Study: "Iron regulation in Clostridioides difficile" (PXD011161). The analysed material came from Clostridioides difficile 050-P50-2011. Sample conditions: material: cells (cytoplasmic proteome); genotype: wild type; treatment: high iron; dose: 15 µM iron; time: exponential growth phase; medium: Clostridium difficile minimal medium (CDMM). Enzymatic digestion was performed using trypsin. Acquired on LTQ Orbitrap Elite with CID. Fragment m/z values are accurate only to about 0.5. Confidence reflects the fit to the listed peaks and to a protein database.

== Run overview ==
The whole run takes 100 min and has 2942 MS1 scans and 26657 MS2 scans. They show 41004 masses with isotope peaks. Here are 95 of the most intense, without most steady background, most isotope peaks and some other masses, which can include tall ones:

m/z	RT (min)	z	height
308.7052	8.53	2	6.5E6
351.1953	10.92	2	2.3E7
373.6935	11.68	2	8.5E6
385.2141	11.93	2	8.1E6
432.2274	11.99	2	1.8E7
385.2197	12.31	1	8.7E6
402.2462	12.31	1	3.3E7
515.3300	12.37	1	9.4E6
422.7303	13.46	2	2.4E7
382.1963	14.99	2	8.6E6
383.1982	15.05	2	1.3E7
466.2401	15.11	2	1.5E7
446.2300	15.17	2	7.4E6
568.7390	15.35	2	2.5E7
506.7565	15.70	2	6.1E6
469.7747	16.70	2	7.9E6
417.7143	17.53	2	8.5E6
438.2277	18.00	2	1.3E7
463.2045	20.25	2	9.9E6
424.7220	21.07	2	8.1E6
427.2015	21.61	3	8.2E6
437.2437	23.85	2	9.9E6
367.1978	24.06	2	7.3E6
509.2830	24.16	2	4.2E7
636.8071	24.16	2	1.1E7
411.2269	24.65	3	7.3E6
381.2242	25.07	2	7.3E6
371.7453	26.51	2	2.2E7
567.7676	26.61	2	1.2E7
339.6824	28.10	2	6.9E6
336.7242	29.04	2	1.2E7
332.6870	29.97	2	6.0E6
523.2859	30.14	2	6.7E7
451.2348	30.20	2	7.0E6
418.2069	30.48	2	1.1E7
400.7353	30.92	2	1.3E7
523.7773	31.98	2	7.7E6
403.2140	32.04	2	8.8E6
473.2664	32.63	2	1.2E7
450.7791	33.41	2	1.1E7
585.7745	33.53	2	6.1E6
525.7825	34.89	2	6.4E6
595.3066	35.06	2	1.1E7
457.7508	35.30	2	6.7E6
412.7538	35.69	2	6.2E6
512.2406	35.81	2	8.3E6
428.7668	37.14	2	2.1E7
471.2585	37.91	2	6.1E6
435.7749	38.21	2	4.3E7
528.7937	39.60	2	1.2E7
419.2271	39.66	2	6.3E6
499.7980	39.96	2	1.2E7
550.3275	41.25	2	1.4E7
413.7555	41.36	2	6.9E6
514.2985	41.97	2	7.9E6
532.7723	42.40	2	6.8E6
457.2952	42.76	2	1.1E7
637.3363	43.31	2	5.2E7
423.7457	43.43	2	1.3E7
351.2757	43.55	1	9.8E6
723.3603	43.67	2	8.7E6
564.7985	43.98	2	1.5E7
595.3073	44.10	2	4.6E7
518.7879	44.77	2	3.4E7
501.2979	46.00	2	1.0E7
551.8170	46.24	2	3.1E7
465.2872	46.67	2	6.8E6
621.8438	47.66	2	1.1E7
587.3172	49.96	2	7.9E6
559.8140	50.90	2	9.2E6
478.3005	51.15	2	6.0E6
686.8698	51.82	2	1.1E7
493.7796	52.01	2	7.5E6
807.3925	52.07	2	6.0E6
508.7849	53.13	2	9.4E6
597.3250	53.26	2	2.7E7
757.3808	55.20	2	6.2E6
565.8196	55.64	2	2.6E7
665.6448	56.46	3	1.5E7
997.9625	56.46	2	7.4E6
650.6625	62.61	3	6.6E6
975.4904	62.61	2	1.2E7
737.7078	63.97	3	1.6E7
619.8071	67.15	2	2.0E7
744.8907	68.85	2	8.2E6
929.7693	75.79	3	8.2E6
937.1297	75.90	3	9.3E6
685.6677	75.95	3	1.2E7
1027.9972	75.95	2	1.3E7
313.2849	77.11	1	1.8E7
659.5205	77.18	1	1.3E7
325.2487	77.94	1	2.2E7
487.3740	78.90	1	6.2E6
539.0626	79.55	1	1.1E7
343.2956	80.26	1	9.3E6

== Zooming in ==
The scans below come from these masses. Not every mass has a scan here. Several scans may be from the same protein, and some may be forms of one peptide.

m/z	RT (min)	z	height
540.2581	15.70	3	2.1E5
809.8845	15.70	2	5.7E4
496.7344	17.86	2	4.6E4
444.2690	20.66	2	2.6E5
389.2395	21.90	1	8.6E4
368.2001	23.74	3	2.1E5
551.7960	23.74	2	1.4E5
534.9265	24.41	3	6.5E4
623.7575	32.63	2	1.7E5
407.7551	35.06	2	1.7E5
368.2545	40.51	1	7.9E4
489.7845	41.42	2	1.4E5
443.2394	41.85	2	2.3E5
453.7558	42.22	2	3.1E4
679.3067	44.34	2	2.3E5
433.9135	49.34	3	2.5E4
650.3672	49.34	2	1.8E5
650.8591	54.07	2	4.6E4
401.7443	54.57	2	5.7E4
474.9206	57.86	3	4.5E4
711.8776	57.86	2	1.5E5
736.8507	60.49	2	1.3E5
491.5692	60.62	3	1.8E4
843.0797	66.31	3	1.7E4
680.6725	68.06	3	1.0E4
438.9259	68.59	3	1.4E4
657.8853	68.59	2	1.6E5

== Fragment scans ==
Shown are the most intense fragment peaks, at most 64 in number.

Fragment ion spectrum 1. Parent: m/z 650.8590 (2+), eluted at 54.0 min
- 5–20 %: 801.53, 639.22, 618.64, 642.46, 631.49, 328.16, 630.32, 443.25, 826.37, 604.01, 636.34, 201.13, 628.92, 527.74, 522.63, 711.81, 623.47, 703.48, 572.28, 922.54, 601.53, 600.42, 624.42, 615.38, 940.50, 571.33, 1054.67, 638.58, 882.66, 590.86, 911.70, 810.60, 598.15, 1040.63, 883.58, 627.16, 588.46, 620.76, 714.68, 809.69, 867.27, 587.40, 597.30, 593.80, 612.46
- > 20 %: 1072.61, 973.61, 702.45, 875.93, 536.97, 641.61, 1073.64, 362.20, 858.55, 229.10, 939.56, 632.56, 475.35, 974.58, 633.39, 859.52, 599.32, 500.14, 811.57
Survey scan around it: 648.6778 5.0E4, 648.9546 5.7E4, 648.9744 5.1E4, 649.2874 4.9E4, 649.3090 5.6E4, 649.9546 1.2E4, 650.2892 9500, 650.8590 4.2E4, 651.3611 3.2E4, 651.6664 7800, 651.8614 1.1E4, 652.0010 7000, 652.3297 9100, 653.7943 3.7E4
What it could be:
#1 VEVN[+0.9840]GVNLITNK	secure, 99%
Protein: Alanine--tRNA ligase (alaS, Q18BE7)
Assignments:
201.13  a(2)
229.10  b(2)
328.16  b(3)
362.20  y(3)
443.25  b(4)
475.35  y(4)
500.14  b(5)
536.97  y(10) 2+
571.33  y(5)-NH3 or a(6)
588.46  y(5)
599.32  b(6)
601.53  y(11) 2+
641.61  prec-H2O 2+
702.45  y(6)
703.48  y(6) 13C
801.53  y(7)
826.37  b(8)
858.55  y(8)
859.52  y(8) 13C
922.54  b(9)-NH3
939.56  b(9)
940.50  b(9) 13C
973.61  y(9)
974.58  y(9) 13C
1040.63  b(10)
1072.61  y(10)
1073.64  y(10) 13C

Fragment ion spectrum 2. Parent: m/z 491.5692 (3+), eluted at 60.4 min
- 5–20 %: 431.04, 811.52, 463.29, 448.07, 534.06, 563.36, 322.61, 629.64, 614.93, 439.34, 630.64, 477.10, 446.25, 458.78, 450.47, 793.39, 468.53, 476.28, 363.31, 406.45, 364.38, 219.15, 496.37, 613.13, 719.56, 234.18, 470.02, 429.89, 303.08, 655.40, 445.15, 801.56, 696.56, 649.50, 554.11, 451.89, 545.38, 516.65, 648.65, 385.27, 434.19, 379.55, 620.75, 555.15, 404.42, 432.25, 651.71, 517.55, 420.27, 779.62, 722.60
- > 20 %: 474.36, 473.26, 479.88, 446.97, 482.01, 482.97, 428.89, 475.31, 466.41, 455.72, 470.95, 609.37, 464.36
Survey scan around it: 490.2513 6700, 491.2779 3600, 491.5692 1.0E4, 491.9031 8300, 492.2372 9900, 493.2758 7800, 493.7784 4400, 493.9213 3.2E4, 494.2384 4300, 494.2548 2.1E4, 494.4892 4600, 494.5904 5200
What it could be:
#1 M[+15.9949]SLQSVDSIFDSK	secure, 99%
Protein: Alanine--tRNA ligase (alaS, Q18BE7)
Assignments:
234.18  y(2)
406.45  y(7) 2+
446.97  y(8)-H2O 2+
455.72  y(8) 2+
496.37  y(4)
545.38  b(5)-H2O
563.36  b(5) or y(10) 2+
609.37  y(5)
696.56  y(6)
811.52  y(7)

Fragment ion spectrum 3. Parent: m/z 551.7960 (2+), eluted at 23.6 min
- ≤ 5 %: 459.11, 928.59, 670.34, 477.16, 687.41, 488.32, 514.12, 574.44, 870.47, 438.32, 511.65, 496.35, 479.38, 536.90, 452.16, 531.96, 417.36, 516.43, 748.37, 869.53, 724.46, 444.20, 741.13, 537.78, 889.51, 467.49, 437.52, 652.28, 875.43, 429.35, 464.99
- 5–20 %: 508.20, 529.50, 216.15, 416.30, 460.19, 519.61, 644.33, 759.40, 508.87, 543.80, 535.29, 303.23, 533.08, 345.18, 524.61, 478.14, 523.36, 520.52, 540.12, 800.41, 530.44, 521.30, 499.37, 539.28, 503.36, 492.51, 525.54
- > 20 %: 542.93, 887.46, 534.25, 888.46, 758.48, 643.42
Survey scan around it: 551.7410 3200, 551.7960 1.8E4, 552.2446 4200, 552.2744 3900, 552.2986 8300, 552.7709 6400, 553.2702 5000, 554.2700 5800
What it could be:
#1 SKEDNLIQR	secure, 99%
Protein: Alanine--tRNA ligase (alaS, Q18BE7)
Assignments:
216.15  b(2)
303.23  y(2)
345.18  b(3)
416.30  y(3)
417.36  y(3) 13C
460.19  b(4)
508.20  y(8) 2+
529.50  y(4)
530.44  y(4) 13C
542.93  prec-H2O 2+
643.42  y(5)
644.33  y(5) 13C
670.34  b(6)-NH3
687.41  b(6)
758.48  y(6)
759.40  y(6) 13C
800.41  b(7)
869.53  y(7)-H2O
870.47  y(7)-NH3
887.46  y(7)
888.46  y(7) 13C
928.59  b(8)

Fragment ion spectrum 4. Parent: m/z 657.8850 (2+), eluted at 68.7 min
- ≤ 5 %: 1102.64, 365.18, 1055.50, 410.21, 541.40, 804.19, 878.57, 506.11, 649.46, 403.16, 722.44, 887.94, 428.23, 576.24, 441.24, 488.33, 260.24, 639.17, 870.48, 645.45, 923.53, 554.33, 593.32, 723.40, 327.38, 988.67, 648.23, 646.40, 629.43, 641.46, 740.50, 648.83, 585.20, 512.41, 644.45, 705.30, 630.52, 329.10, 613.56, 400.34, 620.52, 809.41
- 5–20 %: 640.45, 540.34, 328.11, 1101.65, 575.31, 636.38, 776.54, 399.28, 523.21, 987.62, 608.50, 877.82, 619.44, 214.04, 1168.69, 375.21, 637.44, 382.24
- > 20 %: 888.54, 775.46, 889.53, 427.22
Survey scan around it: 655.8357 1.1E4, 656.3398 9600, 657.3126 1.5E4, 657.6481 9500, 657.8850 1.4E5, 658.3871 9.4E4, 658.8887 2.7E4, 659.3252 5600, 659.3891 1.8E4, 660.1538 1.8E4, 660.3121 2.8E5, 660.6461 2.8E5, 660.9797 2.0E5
What it could be:
#1 VNNVILSSLDIK	secure, 99%
Protein: Alanine--tRNA ligase (alaS, Q18BE7)
Assignments:
214.04  b(2)
260.24  y(2)
328.11  b(3)
375.21  y(3)
399.28  a(4)
410.21  b(4)-NH3
427.22  b(4)
428.23  b(4) 13C
488.33  y(4)
512.41  a(5)
523.21  b(5)-NH3
540.34  b(5)
541.40  b(5) 13C
575.31  y(5)
576.24  y(5) 13C
608.50  y(11) 2+
636.38  b(6)-NH3
637.44  b(6)-NH3 13C
644.45  y(6)-H2O
648.83  prec-H2O 2+
722.44  b(7)-H2O
740.50  b(7)
775.46  y(7)
776.54  y(7) 13C
809.41  b(8)-H2O
870.48  y(8)-H2O
888.54  y(8)
889.53  y(8) 13C
923.53  b(9)-NH3
987.62  y(9)
988.67  y(9) 13C
1055.50  b(10)
1101.65  y(10)
1102.64  y(10) 13C
1168.69  b(11)

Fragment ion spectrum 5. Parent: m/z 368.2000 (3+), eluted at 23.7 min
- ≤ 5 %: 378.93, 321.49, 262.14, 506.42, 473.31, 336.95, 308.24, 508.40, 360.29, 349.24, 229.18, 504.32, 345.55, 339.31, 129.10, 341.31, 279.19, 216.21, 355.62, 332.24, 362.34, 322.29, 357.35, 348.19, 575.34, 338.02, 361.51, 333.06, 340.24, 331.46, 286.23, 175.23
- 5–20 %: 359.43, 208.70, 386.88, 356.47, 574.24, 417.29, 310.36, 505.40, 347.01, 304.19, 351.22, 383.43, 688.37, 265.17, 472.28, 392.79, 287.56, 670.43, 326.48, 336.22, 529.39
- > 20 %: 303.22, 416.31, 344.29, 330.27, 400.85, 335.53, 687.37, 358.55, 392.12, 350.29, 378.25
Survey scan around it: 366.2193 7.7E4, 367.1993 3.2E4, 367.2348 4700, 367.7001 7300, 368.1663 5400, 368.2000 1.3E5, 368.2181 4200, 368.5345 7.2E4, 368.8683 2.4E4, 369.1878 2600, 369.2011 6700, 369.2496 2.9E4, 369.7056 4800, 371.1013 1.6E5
The same neutral mass as scan 3, at another charge and at about the same time. The peaks in common include scan 3's b(2), b(6), y(2), y(3), y(4) and y(8) 2+.
What it could be:
#1 SKEDNLIQR	secure, 99%
Protein: Alanine--tRNA ligase (alaS, Q18BE7)
Assignments:
175.23  y(1)
208.70  y(3) 2+
216.21  b(2)
303.22  y(2)
344.29  b(6) 2+
400.85  b(7) 2+
416.31  y(3)
417.29  y(3) 13C
508.40  y(8) 2+
529.39  y(4)
574.24  b(5)
575.34  b(5) 13C
687.37  b(6)
688.37  b(6) 13C

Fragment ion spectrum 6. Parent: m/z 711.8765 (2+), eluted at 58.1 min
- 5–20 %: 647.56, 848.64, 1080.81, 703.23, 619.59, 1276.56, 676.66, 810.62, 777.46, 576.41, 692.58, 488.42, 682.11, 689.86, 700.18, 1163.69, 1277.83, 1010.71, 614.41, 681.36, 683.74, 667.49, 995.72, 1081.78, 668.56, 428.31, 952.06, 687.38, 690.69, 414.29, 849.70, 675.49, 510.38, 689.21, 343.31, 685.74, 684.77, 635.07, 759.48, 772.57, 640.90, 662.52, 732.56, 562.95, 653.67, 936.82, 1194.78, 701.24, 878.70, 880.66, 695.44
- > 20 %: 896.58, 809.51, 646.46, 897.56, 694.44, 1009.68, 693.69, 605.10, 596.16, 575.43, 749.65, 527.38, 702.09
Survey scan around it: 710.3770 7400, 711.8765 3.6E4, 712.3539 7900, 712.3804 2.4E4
What it could be:
#1 VDQALSYASEVIK	secure, 99%
Protein: Alanine--tRNA ligase (alaS, Q18BE7)
Assignments:
343.31  b(3)
414.29  b(4)
488.42  y(4)
510.38  b(5)-NH3
527.38  b(5)
575.43  y(5)
576.41  y(5) 13C
605.10  y(11) 2+
614.41  b(6)
646.46  y(6)
647.56  y(6) 13C
662.52  y(12) 2+
759.48  b(7)-H2O
777.46  b(7)
809.51  y(7)
810.62  y(7) 13C
848.64  b(8)
849.70  b(8) 13C
878.70  y(8)-H2O
896.58  y(8)
897.56  y(8) 13C
1009.68  y(9)
1010.71  y(9) 13C
1080.81  y(10)
1081.78  y(10) 13C
1163.69  b(11)

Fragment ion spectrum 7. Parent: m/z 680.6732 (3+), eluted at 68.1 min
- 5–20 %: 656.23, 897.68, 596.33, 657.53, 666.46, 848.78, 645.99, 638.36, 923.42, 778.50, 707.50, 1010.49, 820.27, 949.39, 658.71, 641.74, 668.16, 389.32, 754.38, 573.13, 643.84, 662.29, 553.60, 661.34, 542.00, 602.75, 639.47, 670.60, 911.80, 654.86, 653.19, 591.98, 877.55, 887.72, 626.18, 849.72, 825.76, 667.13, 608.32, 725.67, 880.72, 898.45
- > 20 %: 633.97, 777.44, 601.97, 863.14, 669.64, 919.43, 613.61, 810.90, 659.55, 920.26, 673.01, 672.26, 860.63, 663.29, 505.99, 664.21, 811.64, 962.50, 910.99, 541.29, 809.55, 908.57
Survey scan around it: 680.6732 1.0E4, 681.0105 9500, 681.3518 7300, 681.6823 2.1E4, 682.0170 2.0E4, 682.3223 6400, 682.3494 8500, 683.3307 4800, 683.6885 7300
What it could be: unidentified

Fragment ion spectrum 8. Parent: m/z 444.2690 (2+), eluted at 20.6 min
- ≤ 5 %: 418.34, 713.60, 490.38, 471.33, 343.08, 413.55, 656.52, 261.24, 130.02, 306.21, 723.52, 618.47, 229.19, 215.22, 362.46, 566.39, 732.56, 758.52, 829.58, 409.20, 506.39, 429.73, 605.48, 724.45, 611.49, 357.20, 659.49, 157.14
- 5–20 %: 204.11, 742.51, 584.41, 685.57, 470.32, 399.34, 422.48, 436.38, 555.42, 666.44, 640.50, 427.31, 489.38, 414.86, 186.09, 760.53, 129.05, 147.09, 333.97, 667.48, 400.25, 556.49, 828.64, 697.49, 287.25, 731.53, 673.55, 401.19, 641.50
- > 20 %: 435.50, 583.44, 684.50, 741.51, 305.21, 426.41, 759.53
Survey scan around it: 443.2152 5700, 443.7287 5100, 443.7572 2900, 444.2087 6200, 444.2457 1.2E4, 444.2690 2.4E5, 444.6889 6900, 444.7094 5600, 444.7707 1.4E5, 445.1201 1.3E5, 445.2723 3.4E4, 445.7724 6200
What it could be:
#1 RIEAITGK	secure, 99%
Protein: Alanine--tRNA ligase (alaS, Q18BE7)
Assignments:
129.05  a(1) or y(1)-H2O
147.09  y(1)
204.11  y(2)
287.25  y(3)-H2O
305.21  y(3)
399.34  b(3)
418.34  y(4)
435.50  prec-H2O 2+
470.32  b(4)
489.38  y(5)
490.38  y(5) 13C
555.42  a(5)
566.39  b(5)-NH3
583.44  b(5)
584.41  b(5) 13C
618.47  y(6)
656.52  a(6)
666.44  b(6)-H2O
684.50  b(6)
685.57  b(6) 13C
723.52  b(7)-H2O
731.53  y(7)
732.56  y(7) 13C
741.51  b(7)
742.51  b(7) 13C

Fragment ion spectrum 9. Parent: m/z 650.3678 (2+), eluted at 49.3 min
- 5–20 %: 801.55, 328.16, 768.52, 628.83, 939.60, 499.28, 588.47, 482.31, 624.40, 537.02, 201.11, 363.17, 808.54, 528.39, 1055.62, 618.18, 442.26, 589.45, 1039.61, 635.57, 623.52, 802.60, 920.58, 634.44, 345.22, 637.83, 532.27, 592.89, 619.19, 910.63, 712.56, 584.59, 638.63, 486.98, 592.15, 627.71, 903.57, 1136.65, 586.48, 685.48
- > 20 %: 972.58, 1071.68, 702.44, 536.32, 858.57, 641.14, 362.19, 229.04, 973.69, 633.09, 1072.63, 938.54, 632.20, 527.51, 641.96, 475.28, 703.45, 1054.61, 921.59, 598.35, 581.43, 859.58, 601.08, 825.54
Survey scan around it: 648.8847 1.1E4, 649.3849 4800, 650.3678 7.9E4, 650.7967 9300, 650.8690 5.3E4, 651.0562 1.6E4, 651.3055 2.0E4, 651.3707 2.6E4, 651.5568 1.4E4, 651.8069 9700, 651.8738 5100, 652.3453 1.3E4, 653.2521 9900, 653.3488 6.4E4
Compared with scan 1, the neutral mass is about 0.98 Da lighter. Shared peaks include that scan's b(3), y(3), y(4), y(5), y(6), y(7), y(8) and y(11) 2+.
What it could be:
#1 VEVNGVNLITNK	secure, 99%
Protein: Alanine--tRNA ligase (alaS, Q18BE7)
Assignments:
201.11  a(2)
229.04  b(2)
328.16  b(3)
345.22  y(3)-NH3
362.19  y(3)
363.17  y(3) 13C
442.26  b(4)
475.28  y(4)
482.31  b(5)-NH3
486.98  y(9) 2+
499.28  b(5)
536.32  y(10) 2+
588.47  y(5)
598.35  b(6)
601.08  y(11) 2+
641.14  prec-H2O 2+
685.48  y(6)-NH3
702.44  y(6)
703.45  y(6) 13C
712.56  b(7)
801.55  y(7)
802.60  y(7) 13C
808.54  b(8)-NH3
825.54  b(8)
858.57  y(8)
859.58  y(8) 13C
910.63  a(9)
920.58  b(9)-H2O
921.59  b(9)-NH3
938.54  b(9)
939.60  b(9) 13C
972.58  y(9)
973.69  y(9) 13C
1039.61  b(10)
1054.61  y(10)-NH3
1055.62  y(10)-NH3 13C
1071.68  y(10)
1072.63  y(10) 13C
1136.65  b(11)-NH3

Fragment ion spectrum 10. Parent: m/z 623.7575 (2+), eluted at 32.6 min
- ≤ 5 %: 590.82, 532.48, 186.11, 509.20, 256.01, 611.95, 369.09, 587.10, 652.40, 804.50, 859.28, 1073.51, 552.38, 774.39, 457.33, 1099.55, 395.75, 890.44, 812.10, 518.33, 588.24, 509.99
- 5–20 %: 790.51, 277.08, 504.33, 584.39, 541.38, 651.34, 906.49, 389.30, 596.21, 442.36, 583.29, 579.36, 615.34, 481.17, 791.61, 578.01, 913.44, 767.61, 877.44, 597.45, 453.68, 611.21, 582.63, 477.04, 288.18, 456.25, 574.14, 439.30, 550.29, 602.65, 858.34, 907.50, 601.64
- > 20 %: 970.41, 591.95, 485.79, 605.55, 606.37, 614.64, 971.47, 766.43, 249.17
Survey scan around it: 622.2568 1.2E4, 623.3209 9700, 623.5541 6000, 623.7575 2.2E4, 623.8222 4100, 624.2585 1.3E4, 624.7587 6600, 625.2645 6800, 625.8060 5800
What it could be:
#1 FEGM[+15.9949]DM[+15.9949]DTLR	secure, 99%
Protein: Alanine--tRNA ligase (alaS, Q18BE7)
Assignments:
249.17  a(2)
277.08  b(2)
288.18  y(2)
389.30  y(3)
481.17  b(4)
485.79  y(8) 2+
504.33  y(4)
541.38  y(9)-H2O 2+
550.29  y(9) 2+
596.21  b(5)
614.64  prec-H2O 2+
651.34  y(5)
652.40  y(5) 13C
766.43  y(6)
767.61  y(6) 13C
858.34  b(7)
859.28  b(7) 13C
913.44  y(7)
970.41  y(8)
971.47  y(8) 13C
1099.55  y(9)

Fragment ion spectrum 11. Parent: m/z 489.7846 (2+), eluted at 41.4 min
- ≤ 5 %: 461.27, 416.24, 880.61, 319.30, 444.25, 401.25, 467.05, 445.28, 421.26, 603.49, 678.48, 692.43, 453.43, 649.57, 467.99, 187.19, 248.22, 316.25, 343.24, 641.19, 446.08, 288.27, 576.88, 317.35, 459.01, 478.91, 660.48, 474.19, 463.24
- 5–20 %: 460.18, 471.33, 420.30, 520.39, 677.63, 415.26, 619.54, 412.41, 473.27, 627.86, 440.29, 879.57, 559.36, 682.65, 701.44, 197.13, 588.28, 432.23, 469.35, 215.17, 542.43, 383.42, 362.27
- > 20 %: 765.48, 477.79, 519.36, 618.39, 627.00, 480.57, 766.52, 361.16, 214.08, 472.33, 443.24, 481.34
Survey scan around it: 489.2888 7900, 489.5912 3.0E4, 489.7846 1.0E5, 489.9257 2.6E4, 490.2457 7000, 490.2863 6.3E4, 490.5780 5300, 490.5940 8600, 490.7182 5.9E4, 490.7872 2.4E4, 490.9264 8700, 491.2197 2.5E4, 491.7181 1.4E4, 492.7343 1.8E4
What it could be:
#1 VNFVVTATK	secure, 99%
Protein: Alanine--tRNA ligase (alaS, Q18BE7)
Assignments:
197.13  b(2)-NH3
214.08  b(2)
248.22  y(2)
319.30  y(3)
343.24  b(3)-H2O
361.16  b(3)
362.27  b(3) 13C
420.30  y(4)
421.26  y(4) 13C
440.29  y(8) 2+
443.24  b(4)-NH3
444.25  b(4)-NH3 13C
460.18  b(4)
461.27  b(4) 13C
480.57  prec-H2O 2+
519.36  y(5)
520.39  y(5) 13C
559.36  b(5)
618.39  y(6)
619.54  y(6) 13C
660.48  b(6)
765.48  y(7)
766.52  y(7) 13C
879.57  y(8)
880.61  y(8) 13C

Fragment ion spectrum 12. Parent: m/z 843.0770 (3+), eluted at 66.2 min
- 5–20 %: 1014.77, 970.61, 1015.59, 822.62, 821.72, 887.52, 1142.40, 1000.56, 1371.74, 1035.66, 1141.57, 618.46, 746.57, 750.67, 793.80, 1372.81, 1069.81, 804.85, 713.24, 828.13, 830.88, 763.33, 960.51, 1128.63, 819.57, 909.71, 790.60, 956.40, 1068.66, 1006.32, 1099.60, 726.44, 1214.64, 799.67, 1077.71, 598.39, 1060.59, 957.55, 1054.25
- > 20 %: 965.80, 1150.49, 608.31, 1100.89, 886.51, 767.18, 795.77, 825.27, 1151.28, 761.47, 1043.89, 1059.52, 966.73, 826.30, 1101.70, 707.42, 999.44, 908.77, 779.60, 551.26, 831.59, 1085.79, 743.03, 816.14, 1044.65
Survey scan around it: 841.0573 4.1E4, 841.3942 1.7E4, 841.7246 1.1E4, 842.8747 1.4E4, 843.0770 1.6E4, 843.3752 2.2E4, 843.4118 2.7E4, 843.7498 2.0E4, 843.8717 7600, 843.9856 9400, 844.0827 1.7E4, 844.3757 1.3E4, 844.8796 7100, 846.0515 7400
Against scan 9, this peptide measures about 1227.49 Da heavier. Recurring here: that scan's b(6) and b(8). Moved by the same mass, divided by the ion's charge: that scan's y(9) 2+ to 1100.89 (y(19) 2+ here), y(10) 2+ to 1150.49 (y(20) 2+ here), y(11) 2+ to 1214.64 (y(21) 2+ here).
What it could be:
#1 VEVNGVNLITNKFEGM[+15.9949]DM[+15.9949]DTLR	secure, 99%
Protein: Alanine--tRNA ligase (alaS, Q18BE7)
Assignments:
598.39  b(6)
767.18  y(20) 3+
779.60  b(14) 2+
795.77  y(13) 2+
825.27  b(8)
908.77  y(15) 2+
965.80  y(16) 2+
1043.89  y(18) 2+
1099.60  y(9)
1100.89  y(19) 2+
1150.49  y(20) 2+
1214.64  y(21) 2+

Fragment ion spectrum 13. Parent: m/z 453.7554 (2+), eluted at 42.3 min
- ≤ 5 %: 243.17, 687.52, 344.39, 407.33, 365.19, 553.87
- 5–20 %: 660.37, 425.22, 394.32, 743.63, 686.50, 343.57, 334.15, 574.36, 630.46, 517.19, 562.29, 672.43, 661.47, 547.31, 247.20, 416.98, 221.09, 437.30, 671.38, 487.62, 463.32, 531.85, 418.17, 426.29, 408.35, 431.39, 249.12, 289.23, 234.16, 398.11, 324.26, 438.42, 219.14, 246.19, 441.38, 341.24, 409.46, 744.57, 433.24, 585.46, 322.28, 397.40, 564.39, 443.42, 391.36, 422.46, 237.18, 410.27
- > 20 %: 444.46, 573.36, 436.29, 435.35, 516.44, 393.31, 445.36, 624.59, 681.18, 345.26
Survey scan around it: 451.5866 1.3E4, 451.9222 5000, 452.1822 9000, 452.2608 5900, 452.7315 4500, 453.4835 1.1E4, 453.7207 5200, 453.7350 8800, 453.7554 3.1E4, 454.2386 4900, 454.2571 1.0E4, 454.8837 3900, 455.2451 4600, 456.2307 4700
What it could be:
#1 YGIEVVAR	secure, 99%
Protein: N5-carboxyaminoimidazole ribonucleotide mutase (purE, Q18CV6)
Assignments:
221.09  b(2)
246.19  y(2)
334.15  b(3)
345.26  y(3)
444.46  y(4)
445.36  y(4) 13C
463.32  b(4)
562.29  b(5)
573.36  y(5)
574.36  y(5) 13C
686.50  y(6)
687.52  y(6) 13C
743.63  y(7)
744.57  y(7) 13C

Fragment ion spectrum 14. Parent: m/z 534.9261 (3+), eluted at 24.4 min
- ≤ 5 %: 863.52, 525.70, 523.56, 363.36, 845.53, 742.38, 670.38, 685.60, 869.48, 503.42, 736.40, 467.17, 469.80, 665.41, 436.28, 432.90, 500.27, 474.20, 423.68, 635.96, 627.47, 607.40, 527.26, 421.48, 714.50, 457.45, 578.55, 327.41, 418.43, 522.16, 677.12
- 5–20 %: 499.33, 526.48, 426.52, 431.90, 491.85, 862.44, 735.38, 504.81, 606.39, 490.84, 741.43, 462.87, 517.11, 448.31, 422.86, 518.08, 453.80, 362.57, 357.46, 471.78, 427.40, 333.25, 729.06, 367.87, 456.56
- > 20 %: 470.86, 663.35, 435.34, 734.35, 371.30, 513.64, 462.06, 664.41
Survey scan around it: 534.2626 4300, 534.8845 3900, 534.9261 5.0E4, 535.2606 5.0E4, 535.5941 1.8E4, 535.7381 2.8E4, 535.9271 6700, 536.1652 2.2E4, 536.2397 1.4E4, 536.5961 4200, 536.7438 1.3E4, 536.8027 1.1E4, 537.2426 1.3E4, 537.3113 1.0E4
What it could be:
#1 GGGRPNMAQAGASDVSK	secure, 99%
Protein: Alanine--tRNA ligase (alaS, Q18BE7)
Assignments:
333.25  y(3)
367.87  y(8) 2+
371.30  b(8) 2+
422.86  y(9)-H2O 2+
431.90  y(9) 2+
435.34  b(9) 2+
448.31  y(4)
470.86  b(10) 2+
499.33  b(11) 2+
606.39  y(6)
607.40  y(6) 13C
663.35  y(7)
664.41  y(7) 13C
670.38  b(7)
734.35  y(8)
735.38  y(8) 13C
741.43  b(8)
742.38  b(8) 13C
862.44  y(9)
863.52  y(9) 13C
869.48  b(9)

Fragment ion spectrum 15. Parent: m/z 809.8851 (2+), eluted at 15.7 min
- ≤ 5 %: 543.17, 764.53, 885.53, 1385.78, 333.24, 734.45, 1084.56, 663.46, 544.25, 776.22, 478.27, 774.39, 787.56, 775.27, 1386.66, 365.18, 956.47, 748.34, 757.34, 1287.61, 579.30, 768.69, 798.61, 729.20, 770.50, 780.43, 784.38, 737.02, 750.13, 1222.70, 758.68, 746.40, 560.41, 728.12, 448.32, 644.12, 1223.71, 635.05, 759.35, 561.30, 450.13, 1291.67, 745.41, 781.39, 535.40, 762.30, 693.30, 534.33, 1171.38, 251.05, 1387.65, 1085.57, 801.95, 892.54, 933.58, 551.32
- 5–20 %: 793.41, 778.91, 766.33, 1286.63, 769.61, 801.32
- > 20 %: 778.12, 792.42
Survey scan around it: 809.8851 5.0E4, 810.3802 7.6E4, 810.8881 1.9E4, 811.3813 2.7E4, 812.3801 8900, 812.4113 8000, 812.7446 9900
Against scan 14, the neutral mass is about 16.00 Da heavier. The peaks in common include that scan's y(3), y(4), y(7) and y(8). Shifted by that mass: that scan's b(8) to 757.34, b(9) to 885.53.
What it could be:
#1 GGGRPNM[+15.9949]AQAGASDVSK	secure, 99%
Protein: Alanine--tRNA ligase (alaS, Q18BE7)
Assignments:
333.24  y(3)
448.32  y(4)
663.46  y(7)
734.45  y(8)
757.34  b(8)
885.53  b(9)
956.47  b(10)
1084.56  b(12)
1085.57  b(12) 13C
1286.63  b(14)
1287.61  b(14) 13C
1385.78  b(15)
1386.66  b(15) 13C

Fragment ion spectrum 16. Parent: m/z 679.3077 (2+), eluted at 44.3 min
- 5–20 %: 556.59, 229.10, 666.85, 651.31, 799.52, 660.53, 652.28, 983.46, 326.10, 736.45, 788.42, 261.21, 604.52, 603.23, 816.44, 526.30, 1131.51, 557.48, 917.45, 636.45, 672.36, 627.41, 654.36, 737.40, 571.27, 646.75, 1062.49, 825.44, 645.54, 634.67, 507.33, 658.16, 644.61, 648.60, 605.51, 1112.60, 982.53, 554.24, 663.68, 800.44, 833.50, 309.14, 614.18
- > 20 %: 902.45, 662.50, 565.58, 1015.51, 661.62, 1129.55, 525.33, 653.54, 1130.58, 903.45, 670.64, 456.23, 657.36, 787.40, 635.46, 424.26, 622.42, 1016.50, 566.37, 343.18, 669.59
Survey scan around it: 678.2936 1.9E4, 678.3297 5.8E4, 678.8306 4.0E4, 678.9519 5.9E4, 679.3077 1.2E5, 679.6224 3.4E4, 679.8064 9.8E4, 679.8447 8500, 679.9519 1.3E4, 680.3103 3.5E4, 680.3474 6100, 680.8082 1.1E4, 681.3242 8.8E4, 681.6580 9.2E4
What it could be:
#1 NNNLDDFTYNK	secure, 99%
Protein: DNA alkylation repair enzyme (SAMEA1402366_00129, A0AB74QYB4)
Assignments:
229.10  b(2)
261.21  y(2)
326.10  b(3)-NH3
343.18  b(3)
424.26  y(3)
456.23  b(4)
507.33  y(4)-H2O
525.33  y(4)
526.30  y(4) 13C
554.24  b(5)-NH3
565.58  y(9) 2+
571.27  b(5)
622.42  y(10) 2+
670.64  prec-H2O 2+
672.36  y(5)
787.40  y(6)
788.42  y(6) 13C
816.44  b(7)-NH3
833.50  b(7)
902.45  y(7)
903.45  y(7) 13C
917.45  b(8)-NH3
1015.51  y(8)
1016.50  y(8) 13C
1112.60  y(9)-NH3
1129.55  y(9)
1130.58  y(9) 13C

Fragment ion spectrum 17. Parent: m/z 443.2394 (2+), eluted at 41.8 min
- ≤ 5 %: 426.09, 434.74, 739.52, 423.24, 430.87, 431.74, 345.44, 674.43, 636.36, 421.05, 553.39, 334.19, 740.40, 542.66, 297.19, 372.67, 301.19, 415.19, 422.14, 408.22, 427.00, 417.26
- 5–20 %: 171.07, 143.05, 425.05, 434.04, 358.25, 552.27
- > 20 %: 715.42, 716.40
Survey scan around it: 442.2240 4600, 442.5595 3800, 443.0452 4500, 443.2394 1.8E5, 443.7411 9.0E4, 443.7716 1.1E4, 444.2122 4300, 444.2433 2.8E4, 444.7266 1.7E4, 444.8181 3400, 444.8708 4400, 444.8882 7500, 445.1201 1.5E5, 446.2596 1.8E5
What it could be:
#1 AVYEYLK	secure, 98%
Protein: Alanine--tRNA ligase (alaS, Q18BE7)
Assignments:
143.05  a(2)
171.07  b(2)
358.25  y(5) 2+
423.24  y(3)
552.27  y(4)
553.39  y(4) 13C
715.42  y(5)
716.40  y(5) 13C
739.52  b(6)
740.40  b(6) 13C

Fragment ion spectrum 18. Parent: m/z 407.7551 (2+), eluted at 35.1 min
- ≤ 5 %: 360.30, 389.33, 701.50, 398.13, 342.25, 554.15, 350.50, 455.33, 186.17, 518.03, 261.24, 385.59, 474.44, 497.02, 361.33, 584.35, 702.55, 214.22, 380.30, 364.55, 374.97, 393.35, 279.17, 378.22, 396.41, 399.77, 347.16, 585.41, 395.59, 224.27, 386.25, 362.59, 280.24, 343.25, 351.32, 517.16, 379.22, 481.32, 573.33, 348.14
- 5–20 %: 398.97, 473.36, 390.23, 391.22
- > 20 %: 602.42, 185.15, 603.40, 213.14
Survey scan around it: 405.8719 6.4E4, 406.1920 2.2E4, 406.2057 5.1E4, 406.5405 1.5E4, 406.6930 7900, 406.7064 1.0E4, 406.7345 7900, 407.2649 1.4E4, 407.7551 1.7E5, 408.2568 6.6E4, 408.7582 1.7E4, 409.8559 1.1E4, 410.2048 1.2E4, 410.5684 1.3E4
What it could be:
#1 LVELVNK	secure, 99%
Protein: S-adenosylmethionine synthase (metK, Q18CL7)
Assignments:
185.15  a(2)
213.14  b(2)
261.24  y(2)
360.30  y(3)
398.97  prec-H2O 2+
455.33  b(4)
473.36  y(4)
474.44  y(4) 13C
602.42  y(5)
603.40  y(5) 13C
701.50  y(6)
702.55  y(6) 13C

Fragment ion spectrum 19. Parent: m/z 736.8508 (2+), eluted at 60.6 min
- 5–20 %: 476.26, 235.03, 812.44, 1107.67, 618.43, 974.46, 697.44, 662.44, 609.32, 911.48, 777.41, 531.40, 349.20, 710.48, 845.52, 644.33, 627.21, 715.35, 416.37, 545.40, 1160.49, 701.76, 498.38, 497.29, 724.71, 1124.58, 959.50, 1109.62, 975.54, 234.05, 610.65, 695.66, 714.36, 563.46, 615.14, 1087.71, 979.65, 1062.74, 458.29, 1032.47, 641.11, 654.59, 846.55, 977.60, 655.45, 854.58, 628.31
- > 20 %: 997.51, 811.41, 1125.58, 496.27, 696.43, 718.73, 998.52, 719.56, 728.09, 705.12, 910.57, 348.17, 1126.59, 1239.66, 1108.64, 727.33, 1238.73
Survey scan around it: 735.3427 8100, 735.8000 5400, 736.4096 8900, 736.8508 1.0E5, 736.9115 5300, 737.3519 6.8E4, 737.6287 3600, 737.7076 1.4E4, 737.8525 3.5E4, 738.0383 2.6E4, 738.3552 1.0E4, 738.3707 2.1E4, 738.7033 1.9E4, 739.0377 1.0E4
The same neutral mass as scan 2, at another charge and at about the same time. The peaks in common include scan 2's y(2), y(4), y(5), y(6) and y(7).
What it could be:
#1 M[+15.9949]SLQSVDSIFDSK	secure, 99%
Protein: Alanine--tRNA ligase (alaS, Q18BE7)
Assignments:
234.05  y(2)
235.03  b(2)
348.17  b(3)
349.20  y(3)
458.29  b(4)-H2O
476.26  b(4)
496.27  y(4)
497.29  y(4) 13C
545.40  b(5)-H2O
609.32  y(5)
644.33  b(6)-H2O
662.44  b(6)
696.43  y(6)
697.44  y(6) 13C
728.09  prec-H2O 2+
777.41  b(7)
811.41  y(7)
812.44  y(7) 13C
910.57  y(8)
911.48  y(8) 13C
959.50  b(9)-H2O
977.60  b(9)
979.65  y(9)-H2O
997.51  y(9)
998.52  y(9) 13C
1108.64  y(10)-NH3
1109.62  y(10)-NH3 13C
1124.58  b(10)
1125.58  y(10)
1126.59  y(10) 13C
1238.73  y(11)
1239.66  b(11)

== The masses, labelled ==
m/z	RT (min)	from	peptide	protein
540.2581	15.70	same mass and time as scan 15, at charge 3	GGGRPNM[+15.9949]AQAGASDVSK	alaS
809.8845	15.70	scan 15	GGGRPNM[+15.9949]AQAGASDVSK	alaS
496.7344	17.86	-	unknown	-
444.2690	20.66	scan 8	RIEAITGK	alaS
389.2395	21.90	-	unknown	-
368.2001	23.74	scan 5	SKEDNLIQR	alaS
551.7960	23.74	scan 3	SKEDNLIQR	alaS
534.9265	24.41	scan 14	GGGRPNMAQAGASDVSK	alaS
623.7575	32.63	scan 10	FEGM[+15.9949]DM[+15.9949]DTLR	alaS
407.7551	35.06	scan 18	LVELVNK	metK
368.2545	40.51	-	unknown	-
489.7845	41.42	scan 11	VNFVVTATK	alaS
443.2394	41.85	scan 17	AVYEYLK	alaS
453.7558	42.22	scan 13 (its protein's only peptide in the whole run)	YGIEVVAR	purE (rests on one peptide)
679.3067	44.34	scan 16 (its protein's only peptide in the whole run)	NNNLDDFTYNK	DNA alkylation repair enzyme (A0AB74QYB4) (rests on one peptide)
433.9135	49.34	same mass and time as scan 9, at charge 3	VEVNGVNLITNK	alaS
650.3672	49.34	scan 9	VEVNGVNLITNK	alaS
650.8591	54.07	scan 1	VEVN[+0.9840]GVNLITNK	alaS
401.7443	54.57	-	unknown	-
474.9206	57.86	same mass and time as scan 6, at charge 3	VDQALSYASEVIK	alaS
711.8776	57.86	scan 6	VDQALSYASEVIK	alaS
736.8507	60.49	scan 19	M[+15.9949]SLQSVDSIFDSK	alaS
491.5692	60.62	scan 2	M[+15.9949]SLQSVDSIFDSK	alaS
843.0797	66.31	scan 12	VEVNGVNLITNKFEGM[+15.9949]DM[+15.9949]DTLR	alaS
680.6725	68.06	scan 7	unknown	-
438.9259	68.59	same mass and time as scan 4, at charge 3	VNNVILSSLDIK	alaS
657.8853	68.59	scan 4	VNNVILSSLDIK	alaS

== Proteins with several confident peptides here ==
- Scans 1, 2, 3, 4, 5, 6, 8, 9, 10, 11, 12, 14, 15, 17 and 19: 11 peptides of Alanine--tRNA ligase (alaS, Q18BE7). These scans cover residues 618-629, 696-710, 725-733, 755-789, 814-822 and 846-875 of its 879 residues.